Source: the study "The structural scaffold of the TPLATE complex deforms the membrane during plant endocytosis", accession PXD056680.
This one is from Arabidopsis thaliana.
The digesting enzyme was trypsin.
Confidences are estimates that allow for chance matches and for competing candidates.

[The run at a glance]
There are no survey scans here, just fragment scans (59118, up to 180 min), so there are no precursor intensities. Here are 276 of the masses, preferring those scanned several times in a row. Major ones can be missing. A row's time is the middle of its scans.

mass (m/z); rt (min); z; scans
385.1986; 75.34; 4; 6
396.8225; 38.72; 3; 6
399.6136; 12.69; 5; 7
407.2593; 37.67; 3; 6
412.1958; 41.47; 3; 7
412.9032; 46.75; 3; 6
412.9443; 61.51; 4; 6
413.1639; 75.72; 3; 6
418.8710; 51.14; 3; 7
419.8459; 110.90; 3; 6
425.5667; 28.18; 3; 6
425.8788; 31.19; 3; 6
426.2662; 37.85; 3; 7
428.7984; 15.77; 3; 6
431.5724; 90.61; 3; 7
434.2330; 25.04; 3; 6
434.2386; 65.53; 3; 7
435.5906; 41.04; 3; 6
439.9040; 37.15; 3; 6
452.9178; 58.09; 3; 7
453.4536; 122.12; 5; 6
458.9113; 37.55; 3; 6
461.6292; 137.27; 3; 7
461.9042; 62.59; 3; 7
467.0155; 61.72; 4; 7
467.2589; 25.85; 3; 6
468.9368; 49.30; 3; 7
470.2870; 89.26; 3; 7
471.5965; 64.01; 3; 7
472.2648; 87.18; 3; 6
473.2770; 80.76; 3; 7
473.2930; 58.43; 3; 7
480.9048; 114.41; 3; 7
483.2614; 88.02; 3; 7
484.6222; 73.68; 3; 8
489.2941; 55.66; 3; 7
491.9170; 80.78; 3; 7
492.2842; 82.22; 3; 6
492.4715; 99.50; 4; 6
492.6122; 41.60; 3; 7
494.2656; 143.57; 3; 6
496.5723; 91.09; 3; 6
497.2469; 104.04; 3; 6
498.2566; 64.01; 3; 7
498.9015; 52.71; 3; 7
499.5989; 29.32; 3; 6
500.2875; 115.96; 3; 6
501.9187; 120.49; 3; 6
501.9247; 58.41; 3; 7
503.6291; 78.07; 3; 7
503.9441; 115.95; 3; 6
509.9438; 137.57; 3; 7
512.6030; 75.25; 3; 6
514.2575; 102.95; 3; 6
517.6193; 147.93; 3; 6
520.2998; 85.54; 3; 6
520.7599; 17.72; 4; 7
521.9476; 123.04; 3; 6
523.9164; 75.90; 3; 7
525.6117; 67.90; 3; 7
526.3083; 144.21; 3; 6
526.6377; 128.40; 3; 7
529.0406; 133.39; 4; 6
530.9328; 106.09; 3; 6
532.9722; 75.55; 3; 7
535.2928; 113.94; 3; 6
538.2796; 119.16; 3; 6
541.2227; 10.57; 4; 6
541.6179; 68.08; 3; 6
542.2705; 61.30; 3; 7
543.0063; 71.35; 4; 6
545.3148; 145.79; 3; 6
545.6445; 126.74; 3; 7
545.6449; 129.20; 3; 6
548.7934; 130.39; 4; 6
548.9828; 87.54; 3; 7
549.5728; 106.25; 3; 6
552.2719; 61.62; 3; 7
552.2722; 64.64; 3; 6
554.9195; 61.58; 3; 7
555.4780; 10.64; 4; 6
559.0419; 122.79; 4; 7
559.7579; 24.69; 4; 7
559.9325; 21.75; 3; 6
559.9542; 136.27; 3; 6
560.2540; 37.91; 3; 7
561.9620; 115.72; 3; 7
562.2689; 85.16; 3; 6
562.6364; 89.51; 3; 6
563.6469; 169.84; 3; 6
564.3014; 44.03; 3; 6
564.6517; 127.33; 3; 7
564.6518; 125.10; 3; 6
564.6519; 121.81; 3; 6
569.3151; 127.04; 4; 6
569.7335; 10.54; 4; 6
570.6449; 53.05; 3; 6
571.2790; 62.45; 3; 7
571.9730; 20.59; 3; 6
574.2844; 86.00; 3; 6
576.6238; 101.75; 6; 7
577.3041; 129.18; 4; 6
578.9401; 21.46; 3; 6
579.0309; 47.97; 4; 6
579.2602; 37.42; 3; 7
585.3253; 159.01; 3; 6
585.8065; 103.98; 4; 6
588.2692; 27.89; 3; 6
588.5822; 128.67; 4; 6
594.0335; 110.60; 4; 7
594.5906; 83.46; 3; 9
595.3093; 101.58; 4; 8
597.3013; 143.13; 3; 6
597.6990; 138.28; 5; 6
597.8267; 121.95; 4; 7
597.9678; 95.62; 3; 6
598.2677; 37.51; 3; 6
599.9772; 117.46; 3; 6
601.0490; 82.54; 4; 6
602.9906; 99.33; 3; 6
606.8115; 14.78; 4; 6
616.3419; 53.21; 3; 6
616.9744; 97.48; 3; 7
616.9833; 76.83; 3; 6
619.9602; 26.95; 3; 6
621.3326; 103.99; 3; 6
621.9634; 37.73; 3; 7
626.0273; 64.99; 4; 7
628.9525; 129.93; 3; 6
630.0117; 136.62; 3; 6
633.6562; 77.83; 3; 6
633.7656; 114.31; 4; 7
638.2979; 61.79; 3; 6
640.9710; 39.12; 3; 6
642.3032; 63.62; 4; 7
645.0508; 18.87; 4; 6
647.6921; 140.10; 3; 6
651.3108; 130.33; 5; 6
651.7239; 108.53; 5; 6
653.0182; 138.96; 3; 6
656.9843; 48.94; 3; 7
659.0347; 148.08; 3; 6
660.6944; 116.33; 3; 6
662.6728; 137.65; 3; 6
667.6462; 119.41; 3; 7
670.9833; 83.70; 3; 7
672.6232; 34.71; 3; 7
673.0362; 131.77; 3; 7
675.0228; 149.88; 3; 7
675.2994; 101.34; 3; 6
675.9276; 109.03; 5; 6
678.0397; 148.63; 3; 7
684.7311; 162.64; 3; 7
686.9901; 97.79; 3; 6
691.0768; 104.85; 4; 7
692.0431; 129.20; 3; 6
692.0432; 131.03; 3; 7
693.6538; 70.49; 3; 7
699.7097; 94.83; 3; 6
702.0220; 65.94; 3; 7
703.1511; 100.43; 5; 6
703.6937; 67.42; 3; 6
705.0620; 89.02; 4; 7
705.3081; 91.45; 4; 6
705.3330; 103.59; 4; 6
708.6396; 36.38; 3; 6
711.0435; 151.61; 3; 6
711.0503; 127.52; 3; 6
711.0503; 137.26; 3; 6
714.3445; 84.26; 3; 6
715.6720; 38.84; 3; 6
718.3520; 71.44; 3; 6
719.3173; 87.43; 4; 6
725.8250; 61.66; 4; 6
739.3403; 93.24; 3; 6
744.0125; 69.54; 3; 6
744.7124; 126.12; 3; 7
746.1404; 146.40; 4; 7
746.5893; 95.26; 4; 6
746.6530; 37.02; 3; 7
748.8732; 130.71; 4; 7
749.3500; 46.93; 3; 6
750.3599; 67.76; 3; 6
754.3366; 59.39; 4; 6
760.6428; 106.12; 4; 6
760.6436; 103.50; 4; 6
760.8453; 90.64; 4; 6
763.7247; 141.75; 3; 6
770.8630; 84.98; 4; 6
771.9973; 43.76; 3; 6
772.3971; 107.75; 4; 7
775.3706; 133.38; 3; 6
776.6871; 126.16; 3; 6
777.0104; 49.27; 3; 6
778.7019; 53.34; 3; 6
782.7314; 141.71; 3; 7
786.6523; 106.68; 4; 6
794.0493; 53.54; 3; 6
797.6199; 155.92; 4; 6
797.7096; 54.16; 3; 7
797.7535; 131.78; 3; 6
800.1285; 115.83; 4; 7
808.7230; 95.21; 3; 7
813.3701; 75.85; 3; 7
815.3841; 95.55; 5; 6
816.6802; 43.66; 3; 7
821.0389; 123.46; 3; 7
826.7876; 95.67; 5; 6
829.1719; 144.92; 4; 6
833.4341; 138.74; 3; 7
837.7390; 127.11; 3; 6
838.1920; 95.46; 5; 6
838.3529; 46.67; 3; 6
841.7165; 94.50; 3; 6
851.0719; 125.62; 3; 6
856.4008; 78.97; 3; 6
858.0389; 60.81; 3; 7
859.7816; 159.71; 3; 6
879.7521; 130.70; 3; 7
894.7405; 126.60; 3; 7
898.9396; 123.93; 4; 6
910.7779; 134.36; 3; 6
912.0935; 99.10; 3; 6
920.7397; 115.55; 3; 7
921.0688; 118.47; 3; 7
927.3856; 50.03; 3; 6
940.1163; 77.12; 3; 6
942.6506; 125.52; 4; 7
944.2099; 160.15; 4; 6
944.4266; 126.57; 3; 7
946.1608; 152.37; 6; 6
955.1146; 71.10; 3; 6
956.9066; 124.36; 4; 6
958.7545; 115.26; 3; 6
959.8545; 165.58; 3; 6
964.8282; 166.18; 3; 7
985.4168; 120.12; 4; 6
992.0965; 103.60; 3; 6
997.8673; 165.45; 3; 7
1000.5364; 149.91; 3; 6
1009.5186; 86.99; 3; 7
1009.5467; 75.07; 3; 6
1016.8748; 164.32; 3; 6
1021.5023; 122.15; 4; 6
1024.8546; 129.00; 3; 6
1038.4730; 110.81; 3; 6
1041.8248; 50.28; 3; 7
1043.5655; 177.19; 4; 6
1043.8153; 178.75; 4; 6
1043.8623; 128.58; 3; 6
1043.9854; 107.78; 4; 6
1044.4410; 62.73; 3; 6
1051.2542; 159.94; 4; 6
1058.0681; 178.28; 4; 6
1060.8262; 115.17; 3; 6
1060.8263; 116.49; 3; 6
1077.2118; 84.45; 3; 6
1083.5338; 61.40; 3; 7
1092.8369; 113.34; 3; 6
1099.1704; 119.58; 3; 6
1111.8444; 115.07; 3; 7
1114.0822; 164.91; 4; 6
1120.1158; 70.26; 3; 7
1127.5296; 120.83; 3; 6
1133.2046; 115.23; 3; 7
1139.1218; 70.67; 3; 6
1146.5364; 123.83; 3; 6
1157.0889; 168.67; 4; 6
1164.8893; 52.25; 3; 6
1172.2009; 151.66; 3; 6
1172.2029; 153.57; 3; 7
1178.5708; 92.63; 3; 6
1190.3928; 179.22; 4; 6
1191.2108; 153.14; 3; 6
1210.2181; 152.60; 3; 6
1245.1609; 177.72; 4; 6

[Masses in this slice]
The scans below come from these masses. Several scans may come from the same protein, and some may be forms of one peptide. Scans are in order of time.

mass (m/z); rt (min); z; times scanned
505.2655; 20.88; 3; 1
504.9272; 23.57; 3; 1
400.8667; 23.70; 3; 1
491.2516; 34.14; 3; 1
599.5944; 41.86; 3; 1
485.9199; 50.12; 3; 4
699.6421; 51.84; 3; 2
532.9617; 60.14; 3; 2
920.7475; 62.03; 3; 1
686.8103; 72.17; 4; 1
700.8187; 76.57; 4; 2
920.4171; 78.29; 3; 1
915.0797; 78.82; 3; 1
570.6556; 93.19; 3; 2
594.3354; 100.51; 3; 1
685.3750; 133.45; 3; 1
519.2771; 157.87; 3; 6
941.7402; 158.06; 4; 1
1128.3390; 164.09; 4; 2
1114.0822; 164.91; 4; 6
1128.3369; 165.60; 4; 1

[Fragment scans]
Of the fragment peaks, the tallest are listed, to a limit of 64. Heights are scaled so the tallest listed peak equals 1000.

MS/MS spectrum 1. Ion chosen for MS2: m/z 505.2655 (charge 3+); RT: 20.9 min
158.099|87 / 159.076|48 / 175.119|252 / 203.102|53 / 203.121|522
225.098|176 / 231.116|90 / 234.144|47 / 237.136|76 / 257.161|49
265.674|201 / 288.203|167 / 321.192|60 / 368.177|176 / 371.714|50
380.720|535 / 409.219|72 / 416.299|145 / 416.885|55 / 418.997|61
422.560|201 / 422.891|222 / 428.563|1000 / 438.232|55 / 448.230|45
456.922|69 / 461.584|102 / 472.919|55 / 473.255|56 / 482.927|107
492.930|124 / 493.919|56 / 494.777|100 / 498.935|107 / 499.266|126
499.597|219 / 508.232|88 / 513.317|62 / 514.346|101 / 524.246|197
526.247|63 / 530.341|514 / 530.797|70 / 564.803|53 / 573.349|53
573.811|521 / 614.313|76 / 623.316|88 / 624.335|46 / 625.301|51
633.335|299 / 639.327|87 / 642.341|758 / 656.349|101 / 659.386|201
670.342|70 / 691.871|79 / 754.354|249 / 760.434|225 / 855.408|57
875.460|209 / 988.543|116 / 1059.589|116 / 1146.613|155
Peak annotations:
y1+ +R	175.119
y2+ +I	288.203
y3+ +K	416.299
y4+ +N	530.341
y4++	265.674
y5+ +E	659.386
y6+ +T	760.434
y6++	380.720
y7+ +D	875.460
y7++	438.232
y8+ +L	988.543
y8++	494.777
y9+ +A	1059.589
y10+ +S	1146.613
y10++	573.811
y11++ +H	642.341
y11+++	428.563
y12++ +V	691.871
y12+++	461.584
b2+ +MV	231.116
b3+ +H	368.177
b5+ +SA	526.247
b6+ +L	639.327
b7+ +D	754.354
b8+ +T	855.408
b12++	670.342
y4-NH3+	513.317
y4-NH3++	257.161
y5-H2O++	321.192
y6-H2O++	371.714
y10-H2O++	564.803
y11-H2O++	633.335
b5-H2O+	508.232
a2+	203.121
precursor-H2O+++	499.266
precursor-NH3+++	499.597
int SA	159.076
int HS	225.098
int VH	237.136
int HSAL	409.219
Candidates: {"MVHSALDTENKIR": "confident"}
Source protein: hypothetical protein (AXX17_At5g56720, A0A178UDG0)

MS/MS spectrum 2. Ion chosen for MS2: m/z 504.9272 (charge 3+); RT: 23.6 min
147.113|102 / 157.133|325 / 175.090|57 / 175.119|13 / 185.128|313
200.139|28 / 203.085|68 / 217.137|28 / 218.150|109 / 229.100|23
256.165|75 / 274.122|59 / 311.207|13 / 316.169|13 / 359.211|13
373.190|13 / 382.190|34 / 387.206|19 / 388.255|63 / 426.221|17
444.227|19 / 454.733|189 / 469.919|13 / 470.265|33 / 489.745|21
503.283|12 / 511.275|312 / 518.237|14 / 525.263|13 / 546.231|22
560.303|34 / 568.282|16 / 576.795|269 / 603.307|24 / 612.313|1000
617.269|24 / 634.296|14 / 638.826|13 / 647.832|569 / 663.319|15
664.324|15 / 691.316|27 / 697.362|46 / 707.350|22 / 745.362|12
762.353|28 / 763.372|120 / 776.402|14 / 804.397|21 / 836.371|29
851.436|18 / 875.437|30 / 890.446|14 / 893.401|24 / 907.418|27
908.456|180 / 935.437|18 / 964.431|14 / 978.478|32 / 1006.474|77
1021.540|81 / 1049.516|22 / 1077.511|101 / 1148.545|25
Peak annotations: no ion series assigned
Candidates: unassigned

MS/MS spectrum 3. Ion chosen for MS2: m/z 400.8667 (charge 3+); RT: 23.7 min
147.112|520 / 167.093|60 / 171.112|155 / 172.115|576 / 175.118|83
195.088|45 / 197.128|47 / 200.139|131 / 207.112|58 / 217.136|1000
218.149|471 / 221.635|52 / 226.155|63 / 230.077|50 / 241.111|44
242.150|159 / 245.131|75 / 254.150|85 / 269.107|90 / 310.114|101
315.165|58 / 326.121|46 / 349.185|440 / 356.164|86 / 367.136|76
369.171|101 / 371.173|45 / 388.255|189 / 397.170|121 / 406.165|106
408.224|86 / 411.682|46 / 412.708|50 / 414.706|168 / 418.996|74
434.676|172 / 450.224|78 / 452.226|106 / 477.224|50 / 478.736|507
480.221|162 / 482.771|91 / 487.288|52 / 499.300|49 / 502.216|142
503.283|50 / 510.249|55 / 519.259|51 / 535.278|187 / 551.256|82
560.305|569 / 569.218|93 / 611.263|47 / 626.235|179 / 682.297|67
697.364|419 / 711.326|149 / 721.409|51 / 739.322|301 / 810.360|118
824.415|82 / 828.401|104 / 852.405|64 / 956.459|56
Peak annotations:
y1+ +K	147.112
y2+ +A	218.149
y4+ +GI	388.255
y5+ +D	503.283
y6+ +G	560.305
y7+ +H	697.364
y7++	349.185
y8+ +M	828.401
y8++	414.706
y9++ +A	450.224
y10+ +G	956.459
y10++	478.736
y11++ +L	535.278
b2+ +ML	245.131
y2-H2O+	200.139
a2+	217.136
int HG-CO	167.093
int LG	171.112
int HG	195.088
int GDG	230.077
int MH-CO	241.111
int LGA	242.150
int MH	269.107
int HGD	310.114
int HGDG	367.136
Candidates: {"MLGAMHGDGIAK": "confident"}
Source protein: hypothetical protein (AXX17_At5g56720, A0A178UDG0)

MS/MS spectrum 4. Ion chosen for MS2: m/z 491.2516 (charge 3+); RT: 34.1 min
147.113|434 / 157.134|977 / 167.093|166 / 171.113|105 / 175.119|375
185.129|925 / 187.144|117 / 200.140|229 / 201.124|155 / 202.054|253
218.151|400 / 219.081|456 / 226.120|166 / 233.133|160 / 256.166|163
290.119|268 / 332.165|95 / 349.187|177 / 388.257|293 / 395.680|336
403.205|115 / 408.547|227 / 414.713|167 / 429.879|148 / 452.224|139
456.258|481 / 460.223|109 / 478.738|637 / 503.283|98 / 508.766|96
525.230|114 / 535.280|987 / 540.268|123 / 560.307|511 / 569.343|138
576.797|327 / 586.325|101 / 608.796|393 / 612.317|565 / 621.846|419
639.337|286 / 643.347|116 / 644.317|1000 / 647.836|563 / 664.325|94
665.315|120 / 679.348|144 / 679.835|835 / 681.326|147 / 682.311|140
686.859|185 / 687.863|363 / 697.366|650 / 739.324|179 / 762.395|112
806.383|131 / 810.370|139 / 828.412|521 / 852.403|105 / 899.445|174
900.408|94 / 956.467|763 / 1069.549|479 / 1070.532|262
Against scan 3, the neutral mass is about 271.15 Da heavier. Recurring here: scan 3's y5+, y6+, y7+, y7++, y8+, y10+, y10++ and y11++.
Peak annotations:
y1+ +K	147.113
y2+ +A	218.151
y4+ +GI	388.257
y5+ +D	503.283
y6+ +G	560.307
y7+ +H	697.366
y7++	349.187
y8+ +M	828.412
y9+ +A	899.445
y10+ +G	956.467
y10++	478.738
y11+ +L	1069.549
y11++	535.280
y12++ +M[Oxidation]	608.796
y13++ +A	644.317
y13+++	429.879
y14++ +A	679.835
b2+ +LA	185.129
b3+ +A	256.166
b4+ +M[Oxidation]	403.205
y2-H2O+	200.140
y2-NH3+	201.124
y12-CH4SO++	576.797
y13-CH4SO++	612.317
y14-CH4SO++	647.836
a2+	157.134
int LG	171.113
int AM[Oxidation]	219.081
int AAM[Oxidation]	290.119
int AM[Oxidation]L	332.165
Candidates: {"LAAM[Oxidation]LGAMHGDGIAK": "confident"}
Source protein: hypothetical protein (AXX17_At5g56720, A0A178UDG0)

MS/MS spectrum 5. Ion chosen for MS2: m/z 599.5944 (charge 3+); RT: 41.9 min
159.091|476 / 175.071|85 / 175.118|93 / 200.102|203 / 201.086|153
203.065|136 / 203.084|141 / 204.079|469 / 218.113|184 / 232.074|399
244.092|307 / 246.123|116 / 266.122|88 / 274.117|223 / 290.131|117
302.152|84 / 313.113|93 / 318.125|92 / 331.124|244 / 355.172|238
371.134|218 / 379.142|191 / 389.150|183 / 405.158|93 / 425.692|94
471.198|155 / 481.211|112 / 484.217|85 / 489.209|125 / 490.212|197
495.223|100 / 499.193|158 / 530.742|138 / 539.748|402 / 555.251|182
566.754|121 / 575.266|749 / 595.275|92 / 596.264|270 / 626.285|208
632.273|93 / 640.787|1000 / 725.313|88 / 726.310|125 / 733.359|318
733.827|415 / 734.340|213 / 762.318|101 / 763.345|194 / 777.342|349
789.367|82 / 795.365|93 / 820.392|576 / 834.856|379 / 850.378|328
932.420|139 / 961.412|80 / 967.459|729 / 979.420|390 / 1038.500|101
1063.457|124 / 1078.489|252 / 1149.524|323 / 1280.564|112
Peak annotations:
y2+ +QA	218.113
y3+ +H	355.172
y4+ +E	484.217
y5+ +A	555.251
y6+ +A	626.285
y7+ +H	763.345
y8+ +S	850.378
y8++	425.692
y9+ +E	979.420
y9++	490.212
y10+ +V	1078.489
y10++	539.748
y11+ +A	1149.524
y11++	575.266
y12+ +M	1280.564
y12++	640.787
y13++ +W	733.827
y14++ +S	777.342
y15++ +D	834.856
b3+ +GAD	244.092
b4+ +S	331.124
y2-H2O+	200.102
y2-NH3+	201.086
y9-H2O+	961.412
y9-H2O++	481.211
y10-H2O++	530.742
y11-NH3++	566.754
y12-NH3++	632.273
y13-NH3++	725.313
b4-H2O+	313.113
b5-H2O+	499.193
int DS-CO	175.071
int DS	203.065
int MA	203.084
int SW-CO	246.123
int HQ	266.122
int SW	274.117
int WM-CO	290.131
int MAV	302.152
int WM	318.125
int SWM	405.158
imm. W	159.091
Candidates: {"GADSWMAVESHAAEHQA": "confident"}
Source protein: hypothetical protein (AXX17_At5g56720, A0A178UDG0)

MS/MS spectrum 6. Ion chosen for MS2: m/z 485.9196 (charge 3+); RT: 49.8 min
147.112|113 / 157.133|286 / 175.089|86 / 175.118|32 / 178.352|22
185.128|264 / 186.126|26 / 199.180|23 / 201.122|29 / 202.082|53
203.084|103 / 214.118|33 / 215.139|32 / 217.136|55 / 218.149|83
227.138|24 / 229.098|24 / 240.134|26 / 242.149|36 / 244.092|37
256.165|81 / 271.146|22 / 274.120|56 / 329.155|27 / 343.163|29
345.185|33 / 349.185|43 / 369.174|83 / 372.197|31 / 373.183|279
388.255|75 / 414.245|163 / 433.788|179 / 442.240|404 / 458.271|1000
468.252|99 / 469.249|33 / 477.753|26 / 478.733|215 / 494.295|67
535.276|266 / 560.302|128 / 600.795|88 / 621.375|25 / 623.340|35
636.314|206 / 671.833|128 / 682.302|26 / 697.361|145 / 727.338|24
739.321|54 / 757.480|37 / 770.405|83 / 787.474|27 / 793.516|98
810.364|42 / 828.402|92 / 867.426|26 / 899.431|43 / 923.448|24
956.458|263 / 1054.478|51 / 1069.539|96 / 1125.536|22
Against scan 4, the neutral mass is about 16.00 Da lighter. Shared peaks include scan 4's y7+, y7++, y8+, y9+, y10+, y10++, y11+ and y11++. Shifted by that mass, divided by the ion's charge: that scan's y12++ to 600.795, y13++ to 636.314, y14++ to 671.833.
Peak annotations:
y1+ +K	147.112
y2+ +A	218.149
y4+ +GI	388.255
y6+ +GD	560.302
y7+ +H	697.361
y7++	349.185
y8+ +M	828.402
y9+ +A	899.431
y10+ +G	956.458
y10++	478.733
y11+ +L	1069.539
y11++	535.276
y12++ +M	600.795
y13++ +A	636.314
y14++ +A	671.833
b2+ +LA	185.128
b3+ +A	256.165
y2-NH3+	201.122
a2+	157.133
int AM-CO	175.089
int AM	203.084
int LGA	242.149
int AAM	274.120
Candidates: {"LAAMLGAMHGDGIAK": "confident"}
Source protein: hypothetical protein (AXX17_At5g56720, A0A178UDG0)

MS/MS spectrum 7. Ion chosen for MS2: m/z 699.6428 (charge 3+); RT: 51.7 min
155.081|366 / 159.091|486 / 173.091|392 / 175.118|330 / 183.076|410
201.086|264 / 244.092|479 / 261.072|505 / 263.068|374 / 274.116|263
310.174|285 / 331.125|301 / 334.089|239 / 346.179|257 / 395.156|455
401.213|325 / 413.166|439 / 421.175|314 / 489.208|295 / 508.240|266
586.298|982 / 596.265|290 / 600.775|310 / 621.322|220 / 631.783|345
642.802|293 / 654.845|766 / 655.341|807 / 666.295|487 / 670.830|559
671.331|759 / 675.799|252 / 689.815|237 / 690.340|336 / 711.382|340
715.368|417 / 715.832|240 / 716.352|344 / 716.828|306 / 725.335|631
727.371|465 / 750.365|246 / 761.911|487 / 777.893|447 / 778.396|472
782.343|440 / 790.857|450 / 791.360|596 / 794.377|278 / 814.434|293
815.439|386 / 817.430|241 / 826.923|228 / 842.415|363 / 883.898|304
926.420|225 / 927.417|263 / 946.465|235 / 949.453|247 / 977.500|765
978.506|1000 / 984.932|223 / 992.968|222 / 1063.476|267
Compared with scan 5, the neutral mass is about 300.15 Da heavier. The peaks in common include scan 5's b3+ and b4+. Moved by the same mass, divided by the ion's charge: that scan's y6+ to 926.420 (y9+ here), y7+ to 1063.476 (y10+ here), y10++ to 689.815 (y13++ here), y11++ to 725.335 (y14++ here), y12++ to 790.857 (y15++ here).
Peak annotations:
y9+	926.420
y10+ +H	1063.476
y13++ +VES	689.815
y14++ +A	725.335
y15++ +M	790.857
y16++ +W	883.898
y17++ +S	927.417
y18++ +D	984.932
b3+ +GAD	244.092
b4+ +S	331.125
y12-NH3++	631.783
y14-NH3++	716.828
y15-NH3++	782.343
imm. W	159.091
y15++ 13C	791.360
Candidates: {"GADSWMAVESHAAEHQASVN": "fairly confident"}
Source protein: hypothetical protein (AXX17_At5g56720, A0A178UDG0)

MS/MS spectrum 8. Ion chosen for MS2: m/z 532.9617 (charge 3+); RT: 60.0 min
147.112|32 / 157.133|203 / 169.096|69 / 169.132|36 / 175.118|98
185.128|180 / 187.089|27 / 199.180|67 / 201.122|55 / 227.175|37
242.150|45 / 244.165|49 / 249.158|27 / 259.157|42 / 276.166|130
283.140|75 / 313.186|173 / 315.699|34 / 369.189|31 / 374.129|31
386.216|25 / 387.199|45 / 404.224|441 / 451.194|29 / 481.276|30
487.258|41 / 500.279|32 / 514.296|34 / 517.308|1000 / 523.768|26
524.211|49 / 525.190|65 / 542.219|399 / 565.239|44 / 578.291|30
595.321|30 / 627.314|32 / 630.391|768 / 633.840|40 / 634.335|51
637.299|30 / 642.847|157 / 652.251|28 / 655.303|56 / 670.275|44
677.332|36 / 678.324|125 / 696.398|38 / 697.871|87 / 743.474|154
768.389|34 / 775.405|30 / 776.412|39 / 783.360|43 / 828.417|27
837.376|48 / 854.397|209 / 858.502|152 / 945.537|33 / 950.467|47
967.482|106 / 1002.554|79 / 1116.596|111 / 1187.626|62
Peak annotations:
y1+ +R	175.118
y2+ +T	276.166
y3+ +Q	404.224
y4+ +L	517.308
y4++	259.157
y5+ +L	630.391
y5++	315.699
y6+ +I	743.474
y7+ +D	858.502
y8+ +S	945.537
y9+ +G	1002.554
y10+ +N	1116.596
y11+ +A	1187.626
y12++ +P	642.847
b2+ +AL	185.128
b3+ +Q	313.186
b5+ +PA	481.276
b6+ +N	595.321
b9+ +GSD	854.397
b10+ +I	967.482
y3-H2O+	386.216
y3-NH3+	387.199
y4-NH3+	500.279
y12-H2O++	633.840
y13-H2O++	697.871
b6-NH3+	578.291
b9-NH3+	837.376
a2+	157.133
int PA	169.096
int IL-CO	199.180
int IL	227.175
int LQ	242.150
int PAN	283.140
int NGSD	374.129
int PANGSD	542.219
Candidates: {"ALQPANGSDILLQTR": "confident"}
Source protein: hypothetical protein (AXX17_At5g56720, A0A178UDG0)

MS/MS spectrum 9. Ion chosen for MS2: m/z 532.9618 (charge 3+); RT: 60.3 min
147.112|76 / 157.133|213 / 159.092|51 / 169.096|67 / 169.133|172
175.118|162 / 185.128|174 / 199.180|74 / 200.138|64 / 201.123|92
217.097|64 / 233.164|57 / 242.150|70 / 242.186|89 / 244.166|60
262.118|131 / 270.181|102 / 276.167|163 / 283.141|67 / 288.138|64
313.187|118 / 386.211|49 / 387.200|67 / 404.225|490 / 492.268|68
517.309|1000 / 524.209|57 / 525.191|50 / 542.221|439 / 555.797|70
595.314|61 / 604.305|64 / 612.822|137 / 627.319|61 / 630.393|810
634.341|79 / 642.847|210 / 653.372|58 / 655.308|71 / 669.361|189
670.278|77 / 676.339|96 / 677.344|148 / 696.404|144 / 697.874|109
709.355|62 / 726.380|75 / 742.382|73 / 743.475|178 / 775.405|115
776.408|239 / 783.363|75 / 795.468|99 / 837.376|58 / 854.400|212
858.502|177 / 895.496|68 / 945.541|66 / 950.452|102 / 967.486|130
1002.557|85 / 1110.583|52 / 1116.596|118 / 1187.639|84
Same precursor as scan 8 and at about the same time. The peaks in common include that scan's y5+, y6+, y7+, y8+, y9+, y10+, y11+ and y12++.
Peak annotations:
y1+ +R	175.118
y2+ +T	276.167
y3+ +Q	404.225
y4+ +L	517.309
y5+ +L	630.393
y6+ +I	743.475
y7+ +D	858.502
y8+ +S	945.541
y9+ +G	1002.557
y10+ +N	1116.596
y11+ +A	1187.639
y12++ +P	642.847
b2+ +AL	185.128
b3+ +Q	313.187
b6+ +PAN	595.314
b9+ +GSD	854.400
b10+ +I	967.486
y3-H2O+	386.211
y3-NH3+	387.200
y13-H2O++	697.874
b9-NH3+	837.376
b10-NH3+	950.452
a2+	157.133
int PA	169.096
int LQ	242.150
int PAN	283.141
int PANGSD	542.221
Candidates: {"ALQPANGSDILLQTR": "confident"}
Source protein: hypothetical protein (AXX17_At5g56720, A0A178UDG0)

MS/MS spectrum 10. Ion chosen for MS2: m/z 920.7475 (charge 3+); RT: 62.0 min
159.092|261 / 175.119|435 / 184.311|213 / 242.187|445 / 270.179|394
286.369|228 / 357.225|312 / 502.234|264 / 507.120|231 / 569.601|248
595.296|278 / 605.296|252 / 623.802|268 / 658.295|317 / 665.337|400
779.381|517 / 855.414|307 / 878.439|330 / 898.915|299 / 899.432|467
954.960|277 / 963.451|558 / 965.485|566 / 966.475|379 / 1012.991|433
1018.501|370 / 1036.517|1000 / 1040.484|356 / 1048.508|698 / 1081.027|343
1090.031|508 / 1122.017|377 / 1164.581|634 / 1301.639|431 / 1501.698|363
Peak annotations:
y1+ +R	175.119
y6+	665.337
y7+ +N	779.381
y8+ +V	878.439
y9+ +S	965.485
y10+ +A	1036.517
y11+ +Q	1164.581
y12+ +H	1301.639
y14+ +AE	1501.698
y16++ +HA	855.414
y17++ +S	898.915
y18++ +E	963.451
y19++ +V	1012.991
y20++ +A	1048.508
y21++ +M[Oxidation]	1122.017
y10-H2O+	1018.501
imm. W	159.092
Candidates: {"GADSWM[Oxidation]AVESHAAEHQASVNAFSNAR at M+1": "confident"}
Source protein: hypothetical protein (AXX17_At5g56720, A0A178UDG0)

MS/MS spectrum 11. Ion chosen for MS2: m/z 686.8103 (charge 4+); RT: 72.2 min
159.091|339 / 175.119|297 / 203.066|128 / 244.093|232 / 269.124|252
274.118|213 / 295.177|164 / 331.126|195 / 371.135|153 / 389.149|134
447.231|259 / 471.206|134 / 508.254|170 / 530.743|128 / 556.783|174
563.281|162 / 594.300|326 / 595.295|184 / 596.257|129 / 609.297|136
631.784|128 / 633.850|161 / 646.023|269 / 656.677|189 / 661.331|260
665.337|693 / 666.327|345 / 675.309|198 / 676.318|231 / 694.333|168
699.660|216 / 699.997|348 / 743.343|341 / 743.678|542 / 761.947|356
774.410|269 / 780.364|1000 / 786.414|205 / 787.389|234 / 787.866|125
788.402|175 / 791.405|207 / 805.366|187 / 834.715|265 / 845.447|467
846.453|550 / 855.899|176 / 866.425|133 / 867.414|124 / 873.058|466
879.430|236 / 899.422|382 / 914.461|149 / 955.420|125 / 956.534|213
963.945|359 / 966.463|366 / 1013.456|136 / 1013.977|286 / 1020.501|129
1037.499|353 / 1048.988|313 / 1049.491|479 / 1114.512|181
Compared with scan 7, the neutral mass is about 647.31 Da heavier. Recurring here: that scan's b3+ and b4+. Shifted by that mass, divided by the ion's charge: that scan's y14++ to 1048.988 (y20++ here), y15++ to 1114.512 (y21++ here).
Peak annotations:
y1+ +R	175.119
y4+ +SNA	447.231
y5+ +F	594.300
y6+ +A	665.337
y7+ +N[Deamidated]	780.364
y8+ +V	879.430
y9+ +S	966.463
y10+ +A	1037.499
y16++	855.899
y17++ +S	899.422
y18++ +E	963.945
y20++ +AV	1048.988
y20+++	699.660
y21++ +M	1114.512
y21+++	743.343
y22+++ +W	805.366
b3+ +GAD	244.093
b4+ +S	331.126
y18-NH3++	955.420
int DS	203.066
int SW	274.118
imm. W	159.091
y20+++ 13C	699.997
y21+++ 13C	743.678
y20++ 13C	1049.491
Candidates: {"GADSWMAVESHAAEHQASVN[Deamidated]AFSNAR": "confident"}
Source protein: hypothetical protein (AXX17_At5g56720, A0A178UDG0)

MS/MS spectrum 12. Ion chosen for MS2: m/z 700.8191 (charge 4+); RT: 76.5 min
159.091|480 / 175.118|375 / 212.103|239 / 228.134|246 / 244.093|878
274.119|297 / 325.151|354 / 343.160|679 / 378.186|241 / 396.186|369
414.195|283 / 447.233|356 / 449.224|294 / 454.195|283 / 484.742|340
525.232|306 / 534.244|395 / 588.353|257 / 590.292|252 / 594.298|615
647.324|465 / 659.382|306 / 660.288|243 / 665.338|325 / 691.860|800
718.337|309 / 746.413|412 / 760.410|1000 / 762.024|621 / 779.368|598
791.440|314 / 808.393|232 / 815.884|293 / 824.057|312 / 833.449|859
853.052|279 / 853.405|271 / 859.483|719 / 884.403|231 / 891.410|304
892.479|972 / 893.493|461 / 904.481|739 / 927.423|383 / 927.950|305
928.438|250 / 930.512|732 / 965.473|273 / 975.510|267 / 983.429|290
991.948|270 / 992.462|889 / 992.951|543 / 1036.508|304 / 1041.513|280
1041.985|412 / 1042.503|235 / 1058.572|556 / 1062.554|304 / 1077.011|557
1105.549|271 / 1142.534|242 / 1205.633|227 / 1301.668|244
Peak annotations:
y1+ +R	175.118
y4+ +SNA	447.233
y5+ +F	594.298
y6+ +A	665.338
y7+ +N	779.368
y9+ +SV	965.473
y10+ +A	1036.508
y17++	927.423
y18++ +E	991.948
y20++ +AV	1077.011
y20+++	718.337
y21++ +M	1142.534
y21+++	762.024
y22+++ +W	824.057
y23+++ +S	853.052
y24+++ +D	891.410
b3+ +GAD	244.093
y6-H2O+	647.324
y18-NH3++	983.429
imm. W	159.091
Candidates: {"GADSWMAVESH[Carbamidomethyl]AAEHQASVNAFSNAR": "doubtful", "GADSWMAVESHAAEH[Carbamidomethyl]QASVNAFSNAR": "doubtful", "GADSWMAVESHAAE[Carbamidomethyl]HQASVNAFSNAR": "doubtful"}
Localization is not certain.
Source protein: hypothetical protein (AXX17_At5g56720, A0A178UDG0), if the peptide is right

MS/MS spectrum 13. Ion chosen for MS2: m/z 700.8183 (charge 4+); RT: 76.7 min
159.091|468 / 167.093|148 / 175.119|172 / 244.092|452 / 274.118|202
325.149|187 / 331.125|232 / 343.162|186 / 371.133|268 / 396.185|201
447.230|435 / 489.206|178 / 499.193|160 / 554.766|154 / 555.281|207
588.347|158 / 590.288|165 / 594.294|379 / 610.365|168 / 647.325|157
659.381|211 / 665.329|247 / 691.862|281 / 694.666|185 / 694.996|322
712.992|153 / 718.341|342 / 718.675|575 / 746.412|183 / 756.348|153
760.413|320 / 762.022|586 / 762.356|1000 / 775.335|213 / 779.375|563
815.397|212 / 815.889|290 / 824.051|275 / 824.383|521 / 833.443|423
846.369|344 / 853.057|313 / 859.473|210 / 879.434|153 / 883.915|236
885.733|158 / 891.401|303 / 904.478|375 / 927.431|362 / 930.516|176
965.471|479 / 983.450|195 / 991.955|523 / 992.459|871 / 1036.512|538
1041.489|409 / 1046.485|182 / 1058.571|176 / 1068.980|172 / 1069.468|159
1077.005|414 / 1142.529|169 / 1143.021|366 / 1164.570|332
Peak annotations:
y1+ +R	175.119
y4+ +SNA	447.230
y5+ +F	594.294
y6+ +A	665.329
y7+ +N	779.375
y9+ +SV	965.471
y10+ +A	1036.512
y11+ +Q	1164.570
y15++	815.397
y16++ +H	883.915
y17++ +S	927.431
y18++ +E	991.955
y19++ +V	1041.489
y19+++	694.666
y20++ +A	1077.005
y20+++	718.341
y21++ +M	1142.529
y21+++	762.022
y22+++ +W	824.051
y23+++ +S	853.057
y24+++ +D	891.401
b3+ +GAD	244.092
b4+ +S	331.125
y6-H2O+	647.325
y7-NH3+	762.356
y18-NH3++	983.450
b5-H2O+	499.193
int SW	274.118
imm. W	159.091
y19+++ 13C	694.996
y20+++ 13C	718.675
y22+++ 13C	824.383
y18++ 13C	992.459
y21++ 13C	1143.021
Candidates: {"GADSWMAVESHAAEH[Carbamidomethyl]QASVNAFSNAR": "tentative", "GADSWMAVESH[Carbamidomethyl]AAEHQASVNAFSNAR": "doubtful", "GADSWMAVESHAAE[Carbamidomethyl]HQASVNAFSNAR": "doubtful"}
Localization is not certain.
Source protein: hypothetical protein (AXX17_At5g56720, A0A178UDG0), if the peptide is right

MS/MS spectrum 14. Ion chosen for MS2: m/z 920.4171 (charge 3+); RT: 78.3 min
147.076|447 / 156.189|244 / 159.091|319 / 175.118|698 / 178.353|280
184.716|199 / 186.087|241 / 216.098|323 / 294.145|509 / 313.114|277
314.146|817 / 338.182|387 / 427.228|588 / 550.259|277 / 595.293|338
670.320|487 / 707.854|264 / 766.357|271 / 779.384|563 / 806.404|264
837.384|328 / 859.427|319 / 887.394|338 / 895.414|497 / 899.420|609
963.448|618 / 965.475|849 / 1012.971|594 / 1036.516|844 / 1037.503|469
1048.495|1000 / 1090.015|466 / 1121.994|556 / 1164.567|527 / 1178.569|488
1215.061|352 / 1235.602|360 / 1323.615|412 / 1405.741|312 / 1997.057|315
Peak annotations:
y1+ +R	175.118
y7+	779.384
y9+ +SV	965.475
y10+ +A	1036.516
y11+ +Q	1164.567
y18++	963.448
y19++ +V	1012.971
y20++ +A	1048.495
y21++ +M[Oxidation]	1121.994
y22++ +W	1215.061
y21-CH4SO++	1090.015
b4-H2O+	313.114
a3+	216.098
int NA	186.087
imm. W	159.091
Candidates: {"GADSWM[Oxidation]AVESHAAEHQASVNAFSNAR": "fairly confident"}
Source protein: hypothetical protein (AXX17_At5g56720, A0A178UDG0)

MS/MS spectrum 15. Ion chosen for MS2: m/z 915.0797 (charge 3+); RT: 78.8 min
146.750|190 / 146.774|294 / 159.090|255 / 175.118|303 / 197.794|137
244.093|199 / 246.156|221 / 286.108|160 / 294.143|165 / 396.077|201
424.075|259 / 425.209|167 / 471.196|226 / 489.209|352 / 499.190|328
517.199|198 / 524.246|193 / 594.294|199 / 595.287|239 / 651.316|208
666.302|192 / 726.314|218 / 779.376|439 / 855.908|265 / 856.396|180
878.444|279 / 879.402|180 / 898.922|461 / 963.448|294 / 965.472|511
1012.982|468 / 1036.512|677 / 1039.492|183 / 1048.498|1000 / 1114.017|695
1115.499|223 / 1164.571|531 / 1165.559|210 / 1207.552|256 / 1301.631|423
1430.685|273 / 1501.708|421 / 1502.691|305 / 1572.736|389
Relative to scan 11, the neutral mass is about 0.99 Da lighter. The peaks in common include scan 11's b3+, y1+ and y5+. Moved by the same mass, divided by the ion's charge: scan 11's y7+ to 779.376, y8+ to 878.444, y9+ to 965.472, y10+ to 1036.512, y17++ to 898.922.
Peak annotations:
y1+ +R	175.118
y2+ +A	246.156
y5+ +FSN	594.294
y7+ +NA	779.376
y8+ +V	878.444
y9+ +S	965.472
y10+ +A	1036.512
y11+ +Q	1164.571
y12+ +H	1301.631
y12++	651.316
y13+ +E	1430.685
y14+ +A	1501.708
y15+ +A	1572.736
y17++ +SH	898.922
y18++ +E	963.448
y19++ +V	1012.982
y20++ +A	1048.498
y21++ +M	1114.017
b3+ +GAD	244.093
b5+ +SW	517.199
y20-H2O++	1039.492
b5-H2O+	499.190
a5+	489.209
imm. W	159.090
Candidates: {"GADSWMAVESHAAEHQASVNAFSNAR": "confident"}
Source protein: hypothetical protein (AXX17_At5g56720, A0A178UDG0)

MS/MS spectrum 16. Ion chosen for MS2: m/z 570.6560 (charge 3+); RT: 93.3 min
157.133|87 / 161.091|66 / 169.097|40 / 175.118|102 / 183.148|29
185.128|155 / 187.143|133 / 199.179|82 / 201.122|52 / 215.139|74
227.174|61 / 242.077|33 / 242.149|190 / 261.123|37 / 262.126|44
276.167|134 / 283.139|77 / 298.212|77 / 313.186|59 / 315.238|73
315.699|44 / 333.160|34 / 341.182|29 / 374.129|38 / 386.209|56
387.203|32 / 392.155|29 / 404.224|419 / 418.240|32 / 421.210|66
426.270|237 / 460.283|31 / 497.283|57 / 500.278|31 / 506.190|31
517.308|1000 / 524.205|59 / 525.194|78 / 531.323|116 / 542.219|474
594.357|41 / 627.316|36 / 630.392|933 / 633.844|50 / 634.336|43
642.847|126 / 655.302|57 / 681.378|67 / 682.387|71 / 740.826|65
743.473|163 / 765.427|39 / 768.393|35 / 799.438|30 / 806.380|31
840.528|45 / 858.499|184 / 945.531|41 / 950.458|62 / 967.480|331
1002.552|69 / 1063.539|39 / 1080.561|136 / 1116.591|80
Against scan 9, the neutral mass is about 113.08 Da heavier. Recurring here: that scan's y4+, y5+, y6+, y7+, y8+, y9+, y10+ and y12++. Moved by the same mass: scan 9's b2+ to 298.212 (b3+ here), b3+ to 426.270 (b4+ here), b9+ to 967.480 (b10+ here), b10+ to 1080.561 (b11+ here).
Peak annotations:
y1+ +R	175.118
y2+ +T	276.167
y3+ +Q	404.224
y4+ +L	517.308
y5+ +L	630.392
y5++	315.699
y6+ +I	743.473
y7+ +D	858.499
y8+ +S	945.531
y9+ +G	1002.552
y10+ +N	1116.591
y12++ +PA	642.847
b2+ +LA	185.128
b3+ +L	298.212
b4+ +Q	426.270
b6+ +PA	594.357
b8+ +NG	765.427
b10+ +SD	967.480
b11+ +I	1080.561
y3-H2O+	386.209
y4-NH3+	500.278
y12-H2O++	633.844
y12-NH3++	634.336
b10-NH3+	950.458
b11-NH3+	1063.539
a2+	157.133
int PA	169.097
int IL-CO	199.179
int IL	227.174
int LQ	242.149
int PAN	283.139
int ALQ	313.186
int NGSD	374.129
int PANGSD	542.219
Candidates: {"LALQPANGSDILLQTR": "confident"}
Source protein: hypothetical protein (AXX17_At5g56720, A0A178UDG0)

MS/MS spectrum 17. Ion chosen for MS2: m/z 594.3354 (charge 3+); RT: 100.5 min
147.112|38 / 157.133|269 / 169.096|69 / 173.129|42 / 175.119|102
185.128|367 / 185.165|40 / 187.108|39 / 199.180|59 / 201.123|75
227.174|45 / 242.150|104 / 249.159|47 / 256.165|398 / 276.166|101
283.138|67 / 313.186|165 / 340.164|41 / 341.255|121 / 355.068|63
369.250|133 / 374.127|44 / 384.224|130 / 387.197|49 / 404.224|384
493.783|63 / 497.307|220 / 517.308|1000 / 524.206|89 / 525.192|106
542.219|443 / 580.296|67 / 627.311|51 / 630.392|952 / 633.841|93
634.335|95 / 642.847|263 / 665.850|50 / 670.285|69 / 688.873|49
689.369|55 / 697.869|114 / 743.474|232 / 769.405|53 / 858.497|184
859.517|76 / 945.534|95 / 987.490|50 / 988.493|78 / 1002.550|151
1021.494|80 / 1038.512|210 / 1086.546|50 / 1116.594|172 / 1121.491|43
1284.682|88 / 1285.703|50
Against scan 16, the neutral mass is about 71.04 Da heavier. Recurring here: scan 16's y4+, y5+, y6+, y7+, y8+, y9+, y10+ and y12++. Shifted by that mass: scan 16's b2+ to 256.165 (b3+ here), b3+ to 369.250 (b4+ here), b4+ to 497.307 (b5+ here), b10+ to 1038.512 (b11+ here).
Peak annotations:
y1+ +R	175.119
y2+ +T	276.166
y3+ +Q	404.224
y4+ +L	517.308
y5+ +L	630.392
y6+ +I	743.474
y7+ +D	858.497
y8+ +S	945.534
y9+ +G	1002.550
y10+ +N	1116.594
y12+ +PA	1284.682
y12++	642.847
b2+ +AL	185.128
b3+ +A	256.165
b4+ +L	369.250
b5+ +Q	497.307
b11+	1038.512
y3-NH3+	387.197
y12-H2O++	633.841
y12-NH3++	634.335
y13-H2O++	697.869
b11-NH3+	1021.494
a2+	157.133
a4+	341.255
int PA	169.096
int IL-CO	199.180
int IL	227.174
int LQ	242.150
int PAN	283.138
int ALQ	313.186
int NGSD	374.127
int PANGSD	542.219
Candidates: {"ALALQPANGSDILLQTR": "confident"}
Source protein: hypothetical protein (AXX17_At5g56720, A0A178UDG0)

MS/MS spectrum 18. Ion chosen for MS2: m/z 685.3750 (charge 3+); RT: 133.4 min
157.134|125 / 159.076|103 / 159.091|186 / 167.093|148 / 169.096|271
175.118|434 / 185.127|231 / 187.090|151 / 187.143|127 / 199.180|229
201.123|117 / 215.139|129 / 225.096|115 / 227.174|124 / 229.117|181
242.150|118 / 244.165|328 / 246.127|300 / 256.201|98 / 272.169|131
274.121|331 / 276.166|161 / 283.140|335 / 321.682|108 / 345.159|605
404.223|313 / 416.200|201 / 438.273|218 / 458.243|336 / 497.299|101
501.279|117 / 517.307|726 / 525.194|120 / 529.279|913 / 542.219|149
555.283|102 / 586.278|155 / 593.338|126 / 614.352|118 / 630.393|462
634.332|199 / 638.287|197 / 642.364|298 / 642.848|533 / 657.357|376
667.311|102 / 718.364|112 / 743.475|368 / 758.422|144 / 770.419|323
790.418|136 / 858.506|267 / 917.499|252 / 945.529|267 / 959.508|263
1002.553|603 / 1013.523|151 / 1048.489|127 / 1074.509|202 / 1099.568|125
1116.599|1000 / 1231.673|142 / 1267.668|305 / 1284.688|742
Against scan 17, the neutral mass is about 273.12 Da heavier. Shared peaks include scan 17's y5+, y6+, y7+, y8+, y9+, y10+, y12+ and y12++. Shifted by that mass: that scan's b2+ to 458.243 (b4+ here), b3+ to 529.279 (b5+ here), b4+ to 642.364 (b6+ here), b5+ to 770.419 (b7+ here).
Peak annotations:
y1+ +R	175.118
y2+ +T	276.166
y3+ +Q	404.223
y4+ +L	517.307
y5+ +L	630.393
y6+ +I	743.475
y7+ +D	858.506
y8+ +S	945.529
y9+ +G	1002.553
y10+ +N	1116.599
y12+ +PA	1284.688
y12++	642.848
b2+ +C[Carbamidomethyl]L	274.121
b3+ +A	345.159
b4+ +L	458.243
b5+ +A	529.279
b6+ +L	642.364
b7+ +Q	770.419
y10-NH3+	1099.568
y12-NH3+	1267.668
y12-NH3++	634.332
y15-NH3++	790.418
a2+	246.127
int LA-CO	157.134
int PA	169.096
int LA	185.127
int IL-CO	199.180
int DI-CO	201.123
int IL	227.174
int DI	229.117
int LQ	242.150
int PAN	283.140
int PANGSD	542.219
Candidates: {"C[Carbamidomethyl]LALALQPANGSDILLQTR": "confident"}
Source protein: hypothetical protein (AXX17_At5g56720, A0A178UDG0)

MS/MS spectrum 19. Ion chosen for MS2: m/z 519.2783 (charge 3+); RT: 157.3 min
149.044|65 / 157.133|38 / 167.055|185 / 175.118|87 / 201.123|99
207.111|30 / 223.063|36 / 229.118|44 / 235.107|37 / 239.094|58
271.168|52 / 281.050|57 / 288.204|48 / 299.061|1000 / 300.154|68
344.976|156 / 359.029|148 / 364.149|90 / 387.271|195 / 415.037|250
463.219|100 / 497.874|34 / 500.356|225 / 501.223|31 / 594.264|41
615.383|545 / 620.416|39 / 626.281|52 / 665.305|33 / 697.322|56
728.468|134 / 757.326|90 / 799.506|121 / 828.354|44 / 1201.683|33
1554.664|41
Peak annotations:
y1+ +R	175.118
y2+ +L	288.204
y3+ +V	387.271
y4+ +I	500.356
y5+ +D	615.383
y6+ +L	728.468
y7+ +A	799.506
b2+ +YA	235.107
b3+ +E	364.149
b4+ +V	463.219
b5+ +Y	626.281
b6+ +M	757.326
b7+ +A	828.354
a2+	207.111
int EV-CO	201.123
int EV	229.118
int AEV	300.154
Candidates: {"YAEVYMALDIVLR": "confident"}
Source protein: hypothetical protein (AXX17_At5g56720, A0A178UDG0)

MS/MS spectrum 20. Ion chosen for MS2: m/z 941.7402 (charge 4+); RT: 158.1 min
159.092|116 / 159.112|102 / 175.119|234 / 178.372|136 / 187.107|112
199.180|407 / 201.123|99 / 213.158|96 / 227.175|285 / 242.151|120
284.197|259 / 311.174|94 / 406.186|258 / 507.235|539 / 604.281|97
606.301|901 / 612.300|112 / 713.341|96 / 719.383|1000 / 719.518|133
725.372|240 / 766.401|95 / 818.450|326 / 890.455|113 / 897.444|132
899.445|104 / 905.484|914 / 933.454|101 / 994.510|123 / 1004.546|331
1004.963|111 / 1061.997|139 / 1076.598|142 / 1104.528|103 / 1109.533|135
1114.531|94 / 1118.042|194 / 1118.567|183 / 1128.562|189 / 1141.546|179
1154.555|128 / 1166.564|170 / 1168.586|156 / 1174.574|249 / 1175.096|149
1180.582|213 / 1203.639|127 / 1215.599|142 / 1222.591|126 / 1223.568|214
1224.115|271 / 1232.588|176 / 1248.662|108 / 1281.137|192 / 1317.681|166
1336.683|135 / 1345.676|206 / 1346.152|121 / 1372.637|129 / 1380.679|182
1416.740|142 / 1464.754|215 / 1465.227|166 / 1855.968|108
Peak annotations:
y1+ +R	175.119
y3+ +AC[Carbamidomethyl]	406.186
y4+ +T	507.235
y5+ +V	606.301
y6+ +I	719.383
y7+ +V	818.450
y8+ +S	905.484
y9+ +V	1004.546
y11+ +QA	1203.639
y12+ +N	1317.681
y13+ +V	1416.740
b2+ +IL	227.175
b3+ +G	284.197
b12+	1222.591
b14++ +IN	725.372
b20++	1118.042
b21++ +I	1174.574
b22++ +V	1224.115
b23++ +N	1281.137
b25++ +QA	1380.679
b11-NH3+	1118.567
b15-NH3++	766.401
b20-NH3++	1109.533
b22-NH3++	1215.599
b24-NH3++	1336.683
b27-H2O++	1464.754
b27-NH3++	1465.227
a2+	199.180
int VS-CO	159.112
int VS	187.107
int VT	201.123
int IV	213.158
Candidates: {"ILGVTVADHDNSINVFEC[Carbamidomethyl]IHIVNQAVSVIVTAC[Carbamidomethyl]R": "fairly confident"}
Source protein: hypothetical protein (AXX17_At5g56720, A0A178UDG0)

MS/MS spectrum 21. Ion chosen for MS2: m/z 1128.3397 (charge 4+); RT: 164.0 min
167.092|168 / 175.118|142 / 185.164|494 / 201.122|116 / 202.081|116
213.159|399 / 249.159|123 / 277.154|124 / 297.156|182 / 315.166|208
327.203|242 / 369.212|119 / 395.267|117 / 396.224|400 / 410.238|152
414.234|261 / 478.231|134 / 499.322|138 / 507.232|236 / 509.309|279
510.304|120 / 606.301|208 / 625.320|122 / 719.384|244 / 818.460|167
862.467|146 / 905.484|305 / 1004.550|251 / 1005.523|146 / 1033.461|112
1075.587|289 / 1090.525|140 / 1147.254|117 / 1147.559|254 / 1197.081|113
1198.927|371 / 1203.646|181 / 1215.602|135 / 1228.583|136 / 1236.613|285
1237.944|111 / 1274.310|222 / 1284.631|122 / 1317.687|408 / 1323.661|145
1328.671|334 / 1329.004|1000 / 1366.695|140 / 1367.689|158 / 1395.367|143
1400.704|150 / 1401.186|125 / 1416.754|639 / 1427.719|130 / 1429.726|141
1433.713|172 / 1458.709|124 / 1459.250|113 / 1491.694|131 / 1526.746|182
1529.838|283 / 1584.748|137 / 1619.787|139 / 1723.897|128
Against scan 20, this peptide measures about 746.40 Da heavier. The peaks in common include that scan's y5+, y6+, y7+, y8+, y9+, y11+, y12+ and y13+.
Peak annotations:
y1+ +R	175.118
y4+ +TAC[Carbamidomethyl]	507.232
y5+ +V	606.301
y6+ +I	719.384
y7+ +V	818.460
y8+ +S	905.484
y9+ +V	1004.550
y10+ +A	1075.587
y11+ +Q	1203.646
y12+ +N	1317.687
y13+ +V	1416.754
y14+ +I	1529.838
y15+ +H[Carbamidomethyl]	1723.897
y15++	862.467
y24++	1400.704
y26++ +HD	1526.746
y28++ +AD	1619.787
y32+++	1198.927
y33+++ +L	1236.613
y34+++ +I	1274.310
y35+++ +Y	1328.671
y37+++ +SI	1395.367
b2+ +LV	213.159
b3+ +N	327.203
b4+ +S	414.234
b4-H2O+	396.224
b5-H2O+	509.309
a2+	185.164
int SI	201.122
int NS	202.081
int IY-CO	249.159
int IY	277.154
int NSI-H2O	297.156
int NSI	315.166
int NSIY	478.231
y35+++ 13C	1329.004
Candidates: {"LVNSIYILGVTVADHDNSINVFEC[Carbamidomethyl]IH[Carbamidomethyl]IVNQAVSVIVTAC[Carbamidomethyl]R": "fairly confident"}
Source protein: hypothetical protein (AXX17_At5g56720, A0A178UDG0)

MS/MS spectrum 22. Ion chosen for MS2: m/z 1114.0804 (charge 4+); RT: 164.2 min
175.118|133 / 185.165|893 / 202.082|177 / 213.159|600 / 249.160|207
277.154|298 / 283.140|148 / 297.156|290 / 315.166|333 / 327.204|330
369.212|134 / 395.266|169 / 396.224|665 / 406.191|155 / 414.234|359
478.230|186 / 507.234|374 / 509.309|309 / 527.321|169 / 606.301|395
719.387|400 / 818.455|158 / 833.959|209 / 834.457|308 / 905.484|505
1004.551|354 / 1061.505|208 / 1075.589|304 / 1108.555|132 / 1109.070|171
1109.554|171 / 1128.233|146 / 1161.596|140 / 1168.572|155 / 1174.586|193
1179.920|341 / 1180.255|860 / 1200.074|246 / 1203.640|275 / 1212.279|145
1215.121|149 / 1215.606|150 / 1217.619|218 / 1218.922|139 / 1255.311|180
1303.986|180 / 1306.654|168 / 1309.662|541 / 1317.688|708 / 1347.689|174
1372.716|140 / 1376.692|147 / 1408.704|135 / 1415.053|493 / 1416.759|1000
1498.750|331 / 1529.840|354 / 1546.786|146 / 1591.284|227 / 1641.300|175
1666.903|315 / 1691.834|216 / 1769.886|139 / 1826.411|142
Compared with scan 21, this peptide measures about 57.04 Da lighter. The peaks in common include scan 21's y7+, y8+, y9+, y10+, y11+, y12+, y13+ and y14+. Moved by the same mass, divided by the ion's charge: scan 21's y15++ to 833.959, y28++ to 1591.284, y32+++ to 1179.920, y33+++ to 1217.619, y34+++ to 1255.311.
Peak annotations:
y1+ +R	175.118
y3+ +AC[Carbamidomethyl]	406.191
y4+ +T	507.234
y5+ +V	606.301
y6+ +I	719.387
y7+ +V	818.455
y8+ +S	905.484
y9+ +V	1004.551
y10+ +A	1075.589
y11+ +Q	1203.640
y12+ +N	1317.688
y13+ +V	1416.759
y14+ +I	1529.840
y15+ +H	1666.903
y15++	833.959
y19++	1108.555
y21++ +NV	1215.121
y28++	1591.284
y32+++	1179.920
y33+++ +L	1217.619
y34+++ +I	1255.311
y35+++ +Y	1309.662
b2+ +LV	213.159
b3+ +N	327.204
b4+ +S	414.234
b5+ +I	527.321
y23-NH3++	1306.654
b4-H2O+	396.224
b5-H2O+	509.309
a2+	185.165
int NS	202.082
int IY-CO	249.160
int IY	277.154
int NSI-H2O	297.156
int NSI	315.166
int NSIY	478.230
y15++ 13C	834.457
y32+++ 13C	1180.255
Candidates: {"LVNSIYILGVTVADHDNSINVFEC[Carbamidomethyl]IHIVNQAVSVIVTAC[Carbamidomethyl]R": "confident"}
Source protein: hypothetical protein (AXX17_At5g56720, A0A178UDG0)

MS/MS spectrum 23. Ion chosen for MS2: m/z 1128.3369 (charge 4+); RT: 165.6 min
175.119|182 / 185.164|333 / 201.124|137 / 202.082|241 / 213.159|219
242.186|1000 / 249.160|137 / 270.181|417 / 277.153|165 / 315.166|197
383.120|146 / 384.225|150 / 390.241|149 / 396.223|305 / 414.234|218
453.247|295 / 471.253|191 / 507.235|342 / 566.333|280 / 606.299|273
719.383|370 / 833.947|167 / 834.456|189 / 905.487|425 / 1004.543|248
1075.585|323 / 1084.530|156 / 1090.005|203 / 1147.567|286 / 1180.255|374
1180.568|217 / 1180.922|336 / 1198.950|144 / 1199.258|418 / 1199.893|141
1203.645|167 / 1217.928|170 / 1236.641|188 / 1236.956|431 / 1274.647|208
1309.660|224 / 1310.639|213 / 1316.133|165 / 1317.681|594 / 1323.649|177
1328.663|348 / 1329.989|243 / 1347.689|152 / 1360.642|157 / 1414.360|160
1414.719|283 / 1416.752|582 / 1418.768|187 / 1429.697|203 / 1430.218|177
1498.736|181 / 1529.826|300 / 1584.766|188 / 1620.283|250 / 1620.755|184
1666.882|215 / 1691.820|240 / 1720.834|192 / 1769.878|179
Peak annotations:
y1+ +R	175.119
y4+ +TAC[Carbamidomethyl]	507.235
y5+ +V	606.299
y6+ +I	719.383
y8+ +SV	905.487
y8++	453.247
y9+ +V	1004.543
y10+ +A	1075.585
y11+ +Q	1203.645
y12+ +N	1317.681
y13+ +V	1416.752
y14+ +I	1529.826
y15+ +H	1666.882
y15++	833.947
y25++	1429.697
y35+++	1309.660
y38+++ +NSI	1414.360
b2+ +[Carbamidomethyl]-LV	270.181
b3+ +N	384.225
b4+ +S	471.253
b5-H2O+	566.333
a2+	242.186
int IV-CO	185.164
int SI	201.124
int NS	202.082
int IV	213.159
int IY-CO	249.160
int IY	277.153
int NSI	315.166
int VNSI	414.234
Candidates: {"[Carbamidomethyl]-LVNSIYILGVTVADHDNSINVFEC[Carbamidomethyl]IHIVNQAVSVIVTAC[Carbamidomethyl]R": "doubtful", "LVNSIYILGVTVADH[Carbamidomethyl]DNSINVFEC[Carbamidomethyl]IHIVNQAVSVIVTAC[Carbamidomethyl]R": "doubtful"}
Localization is not certain.
Source protein: hypothetical protein (AXX17_At5g56720, A0A178UDG0), if the peptide is right

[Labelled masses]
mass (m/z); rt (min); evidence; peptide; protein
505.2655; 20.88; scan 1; MVHSALDTENKIR; hypothetical protein (A0A178UDG0)
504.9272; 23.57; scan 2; unassigned; -
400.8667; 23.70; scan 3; MLGAMHGDGIAK; hypothetical protein (A0A178UDG0)
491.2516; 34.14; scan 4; LAAM[Oxidation]LGAMHGDGIAK; hypothetical protein (A0A178UDG0)
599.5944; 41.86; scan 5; GADSWMAVESHAAEHQA; hypothetical protein (A0A178UDG0)
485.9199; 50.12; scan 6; LAAMLGAMHGDGIAK; hypothetical protein (A0A178UDG0)
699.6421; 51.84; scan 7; GADSWMAVESHAAEHQASVN; hypothetical protein (A0A178UDG0)
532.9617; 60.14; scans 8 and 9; ALQPANGSDILLQTR; hypothetical protein (A0A178UDG0)
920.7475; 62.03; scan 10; GADSWM[Oxidation]AVESHAAEHQASVNAFSNAR at M+1; hypothetical protein (A0A178UDG0)
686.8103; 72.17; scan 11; GADSWMAVESHAAEHQASVN[Deamidated]AFSNAR; hypothetical protein (A0A178UDG0)
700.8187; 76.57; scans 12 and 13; GADSWMAVESHAAEH[Carbamidomethyl]QASVNAFSNAR (only a guess); hypothetical protein (A0A178UDG0), if the peptide is right
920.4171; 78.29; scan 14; GADSWM[Oxidation]AVESHAAEHQASVNAFSNAR; hypothetical protein (A0A178UDG0)
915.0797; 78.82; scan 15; GADSWMAVESHAAEHQASVNAFSNAR; hypothetical protein (A0A178UDG0)
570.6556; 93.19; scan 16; LALQPANGSDILLQTR; hypothetical protein (A0A178UDG0)
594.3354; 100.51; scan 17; ALALQPANGSDILLQTR; hypothetical protein (A0A178UDG0)
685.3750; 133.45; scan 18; C[Carbamidomethyl]LALALQPANGSDILLQTR; hypothetical protein (A0A178UDG0)
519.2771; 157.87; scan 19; YAEVYMALDIVLR; hypothetical protein (A0A178UDG0)
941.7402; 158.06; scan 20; ILGVTVADHDNSINVFEC[Carbamidomethyl]IHIVNQAVSVIVTAC[Carbamidomethyl]R; hypothetical protein (A0A178UDG0)
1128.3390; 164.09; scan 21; LVNSIYILGVTVADHDNSINVFEC[Carbamidomethyl]IH[Carbamidomethyl]IVNQAVSVIVTAC[Carbamidomethyl]R; hypothetical protein (A0A178UDG0)
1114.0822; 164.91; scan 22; LVNSIYILGVTVADHDNSINVFEC[Carbamidomethyl]IHIVNQAVSVIVTAC[Carbamidomethyl]R; hypothetical protein (A0A178UDG0)
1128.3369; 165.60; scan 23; [Carbamidomethyl]-LVNSIYILGVTVADHDNSINVFEC[Carbamidomethyl]IHIVNQAVSVIVTAC[Carbamidomethyl]R (only a guess); hypothetical protein (A0A178UDG0), if the peptide is right

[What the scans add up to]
- Scans 1, 3, 4, 5, 6, 7, 8, 9, 10, 11, 14, 15, 16, 17, 18, 19, 20, 21 and 22: 13 peptides of hypothetical protein (AXX17_At5g56720, A0A178UDG0). These scans cover residues 3-21, 109-148, 161-173 and 180-233 of its 646 residues. Scans 12, 13 and 23 may belong here too.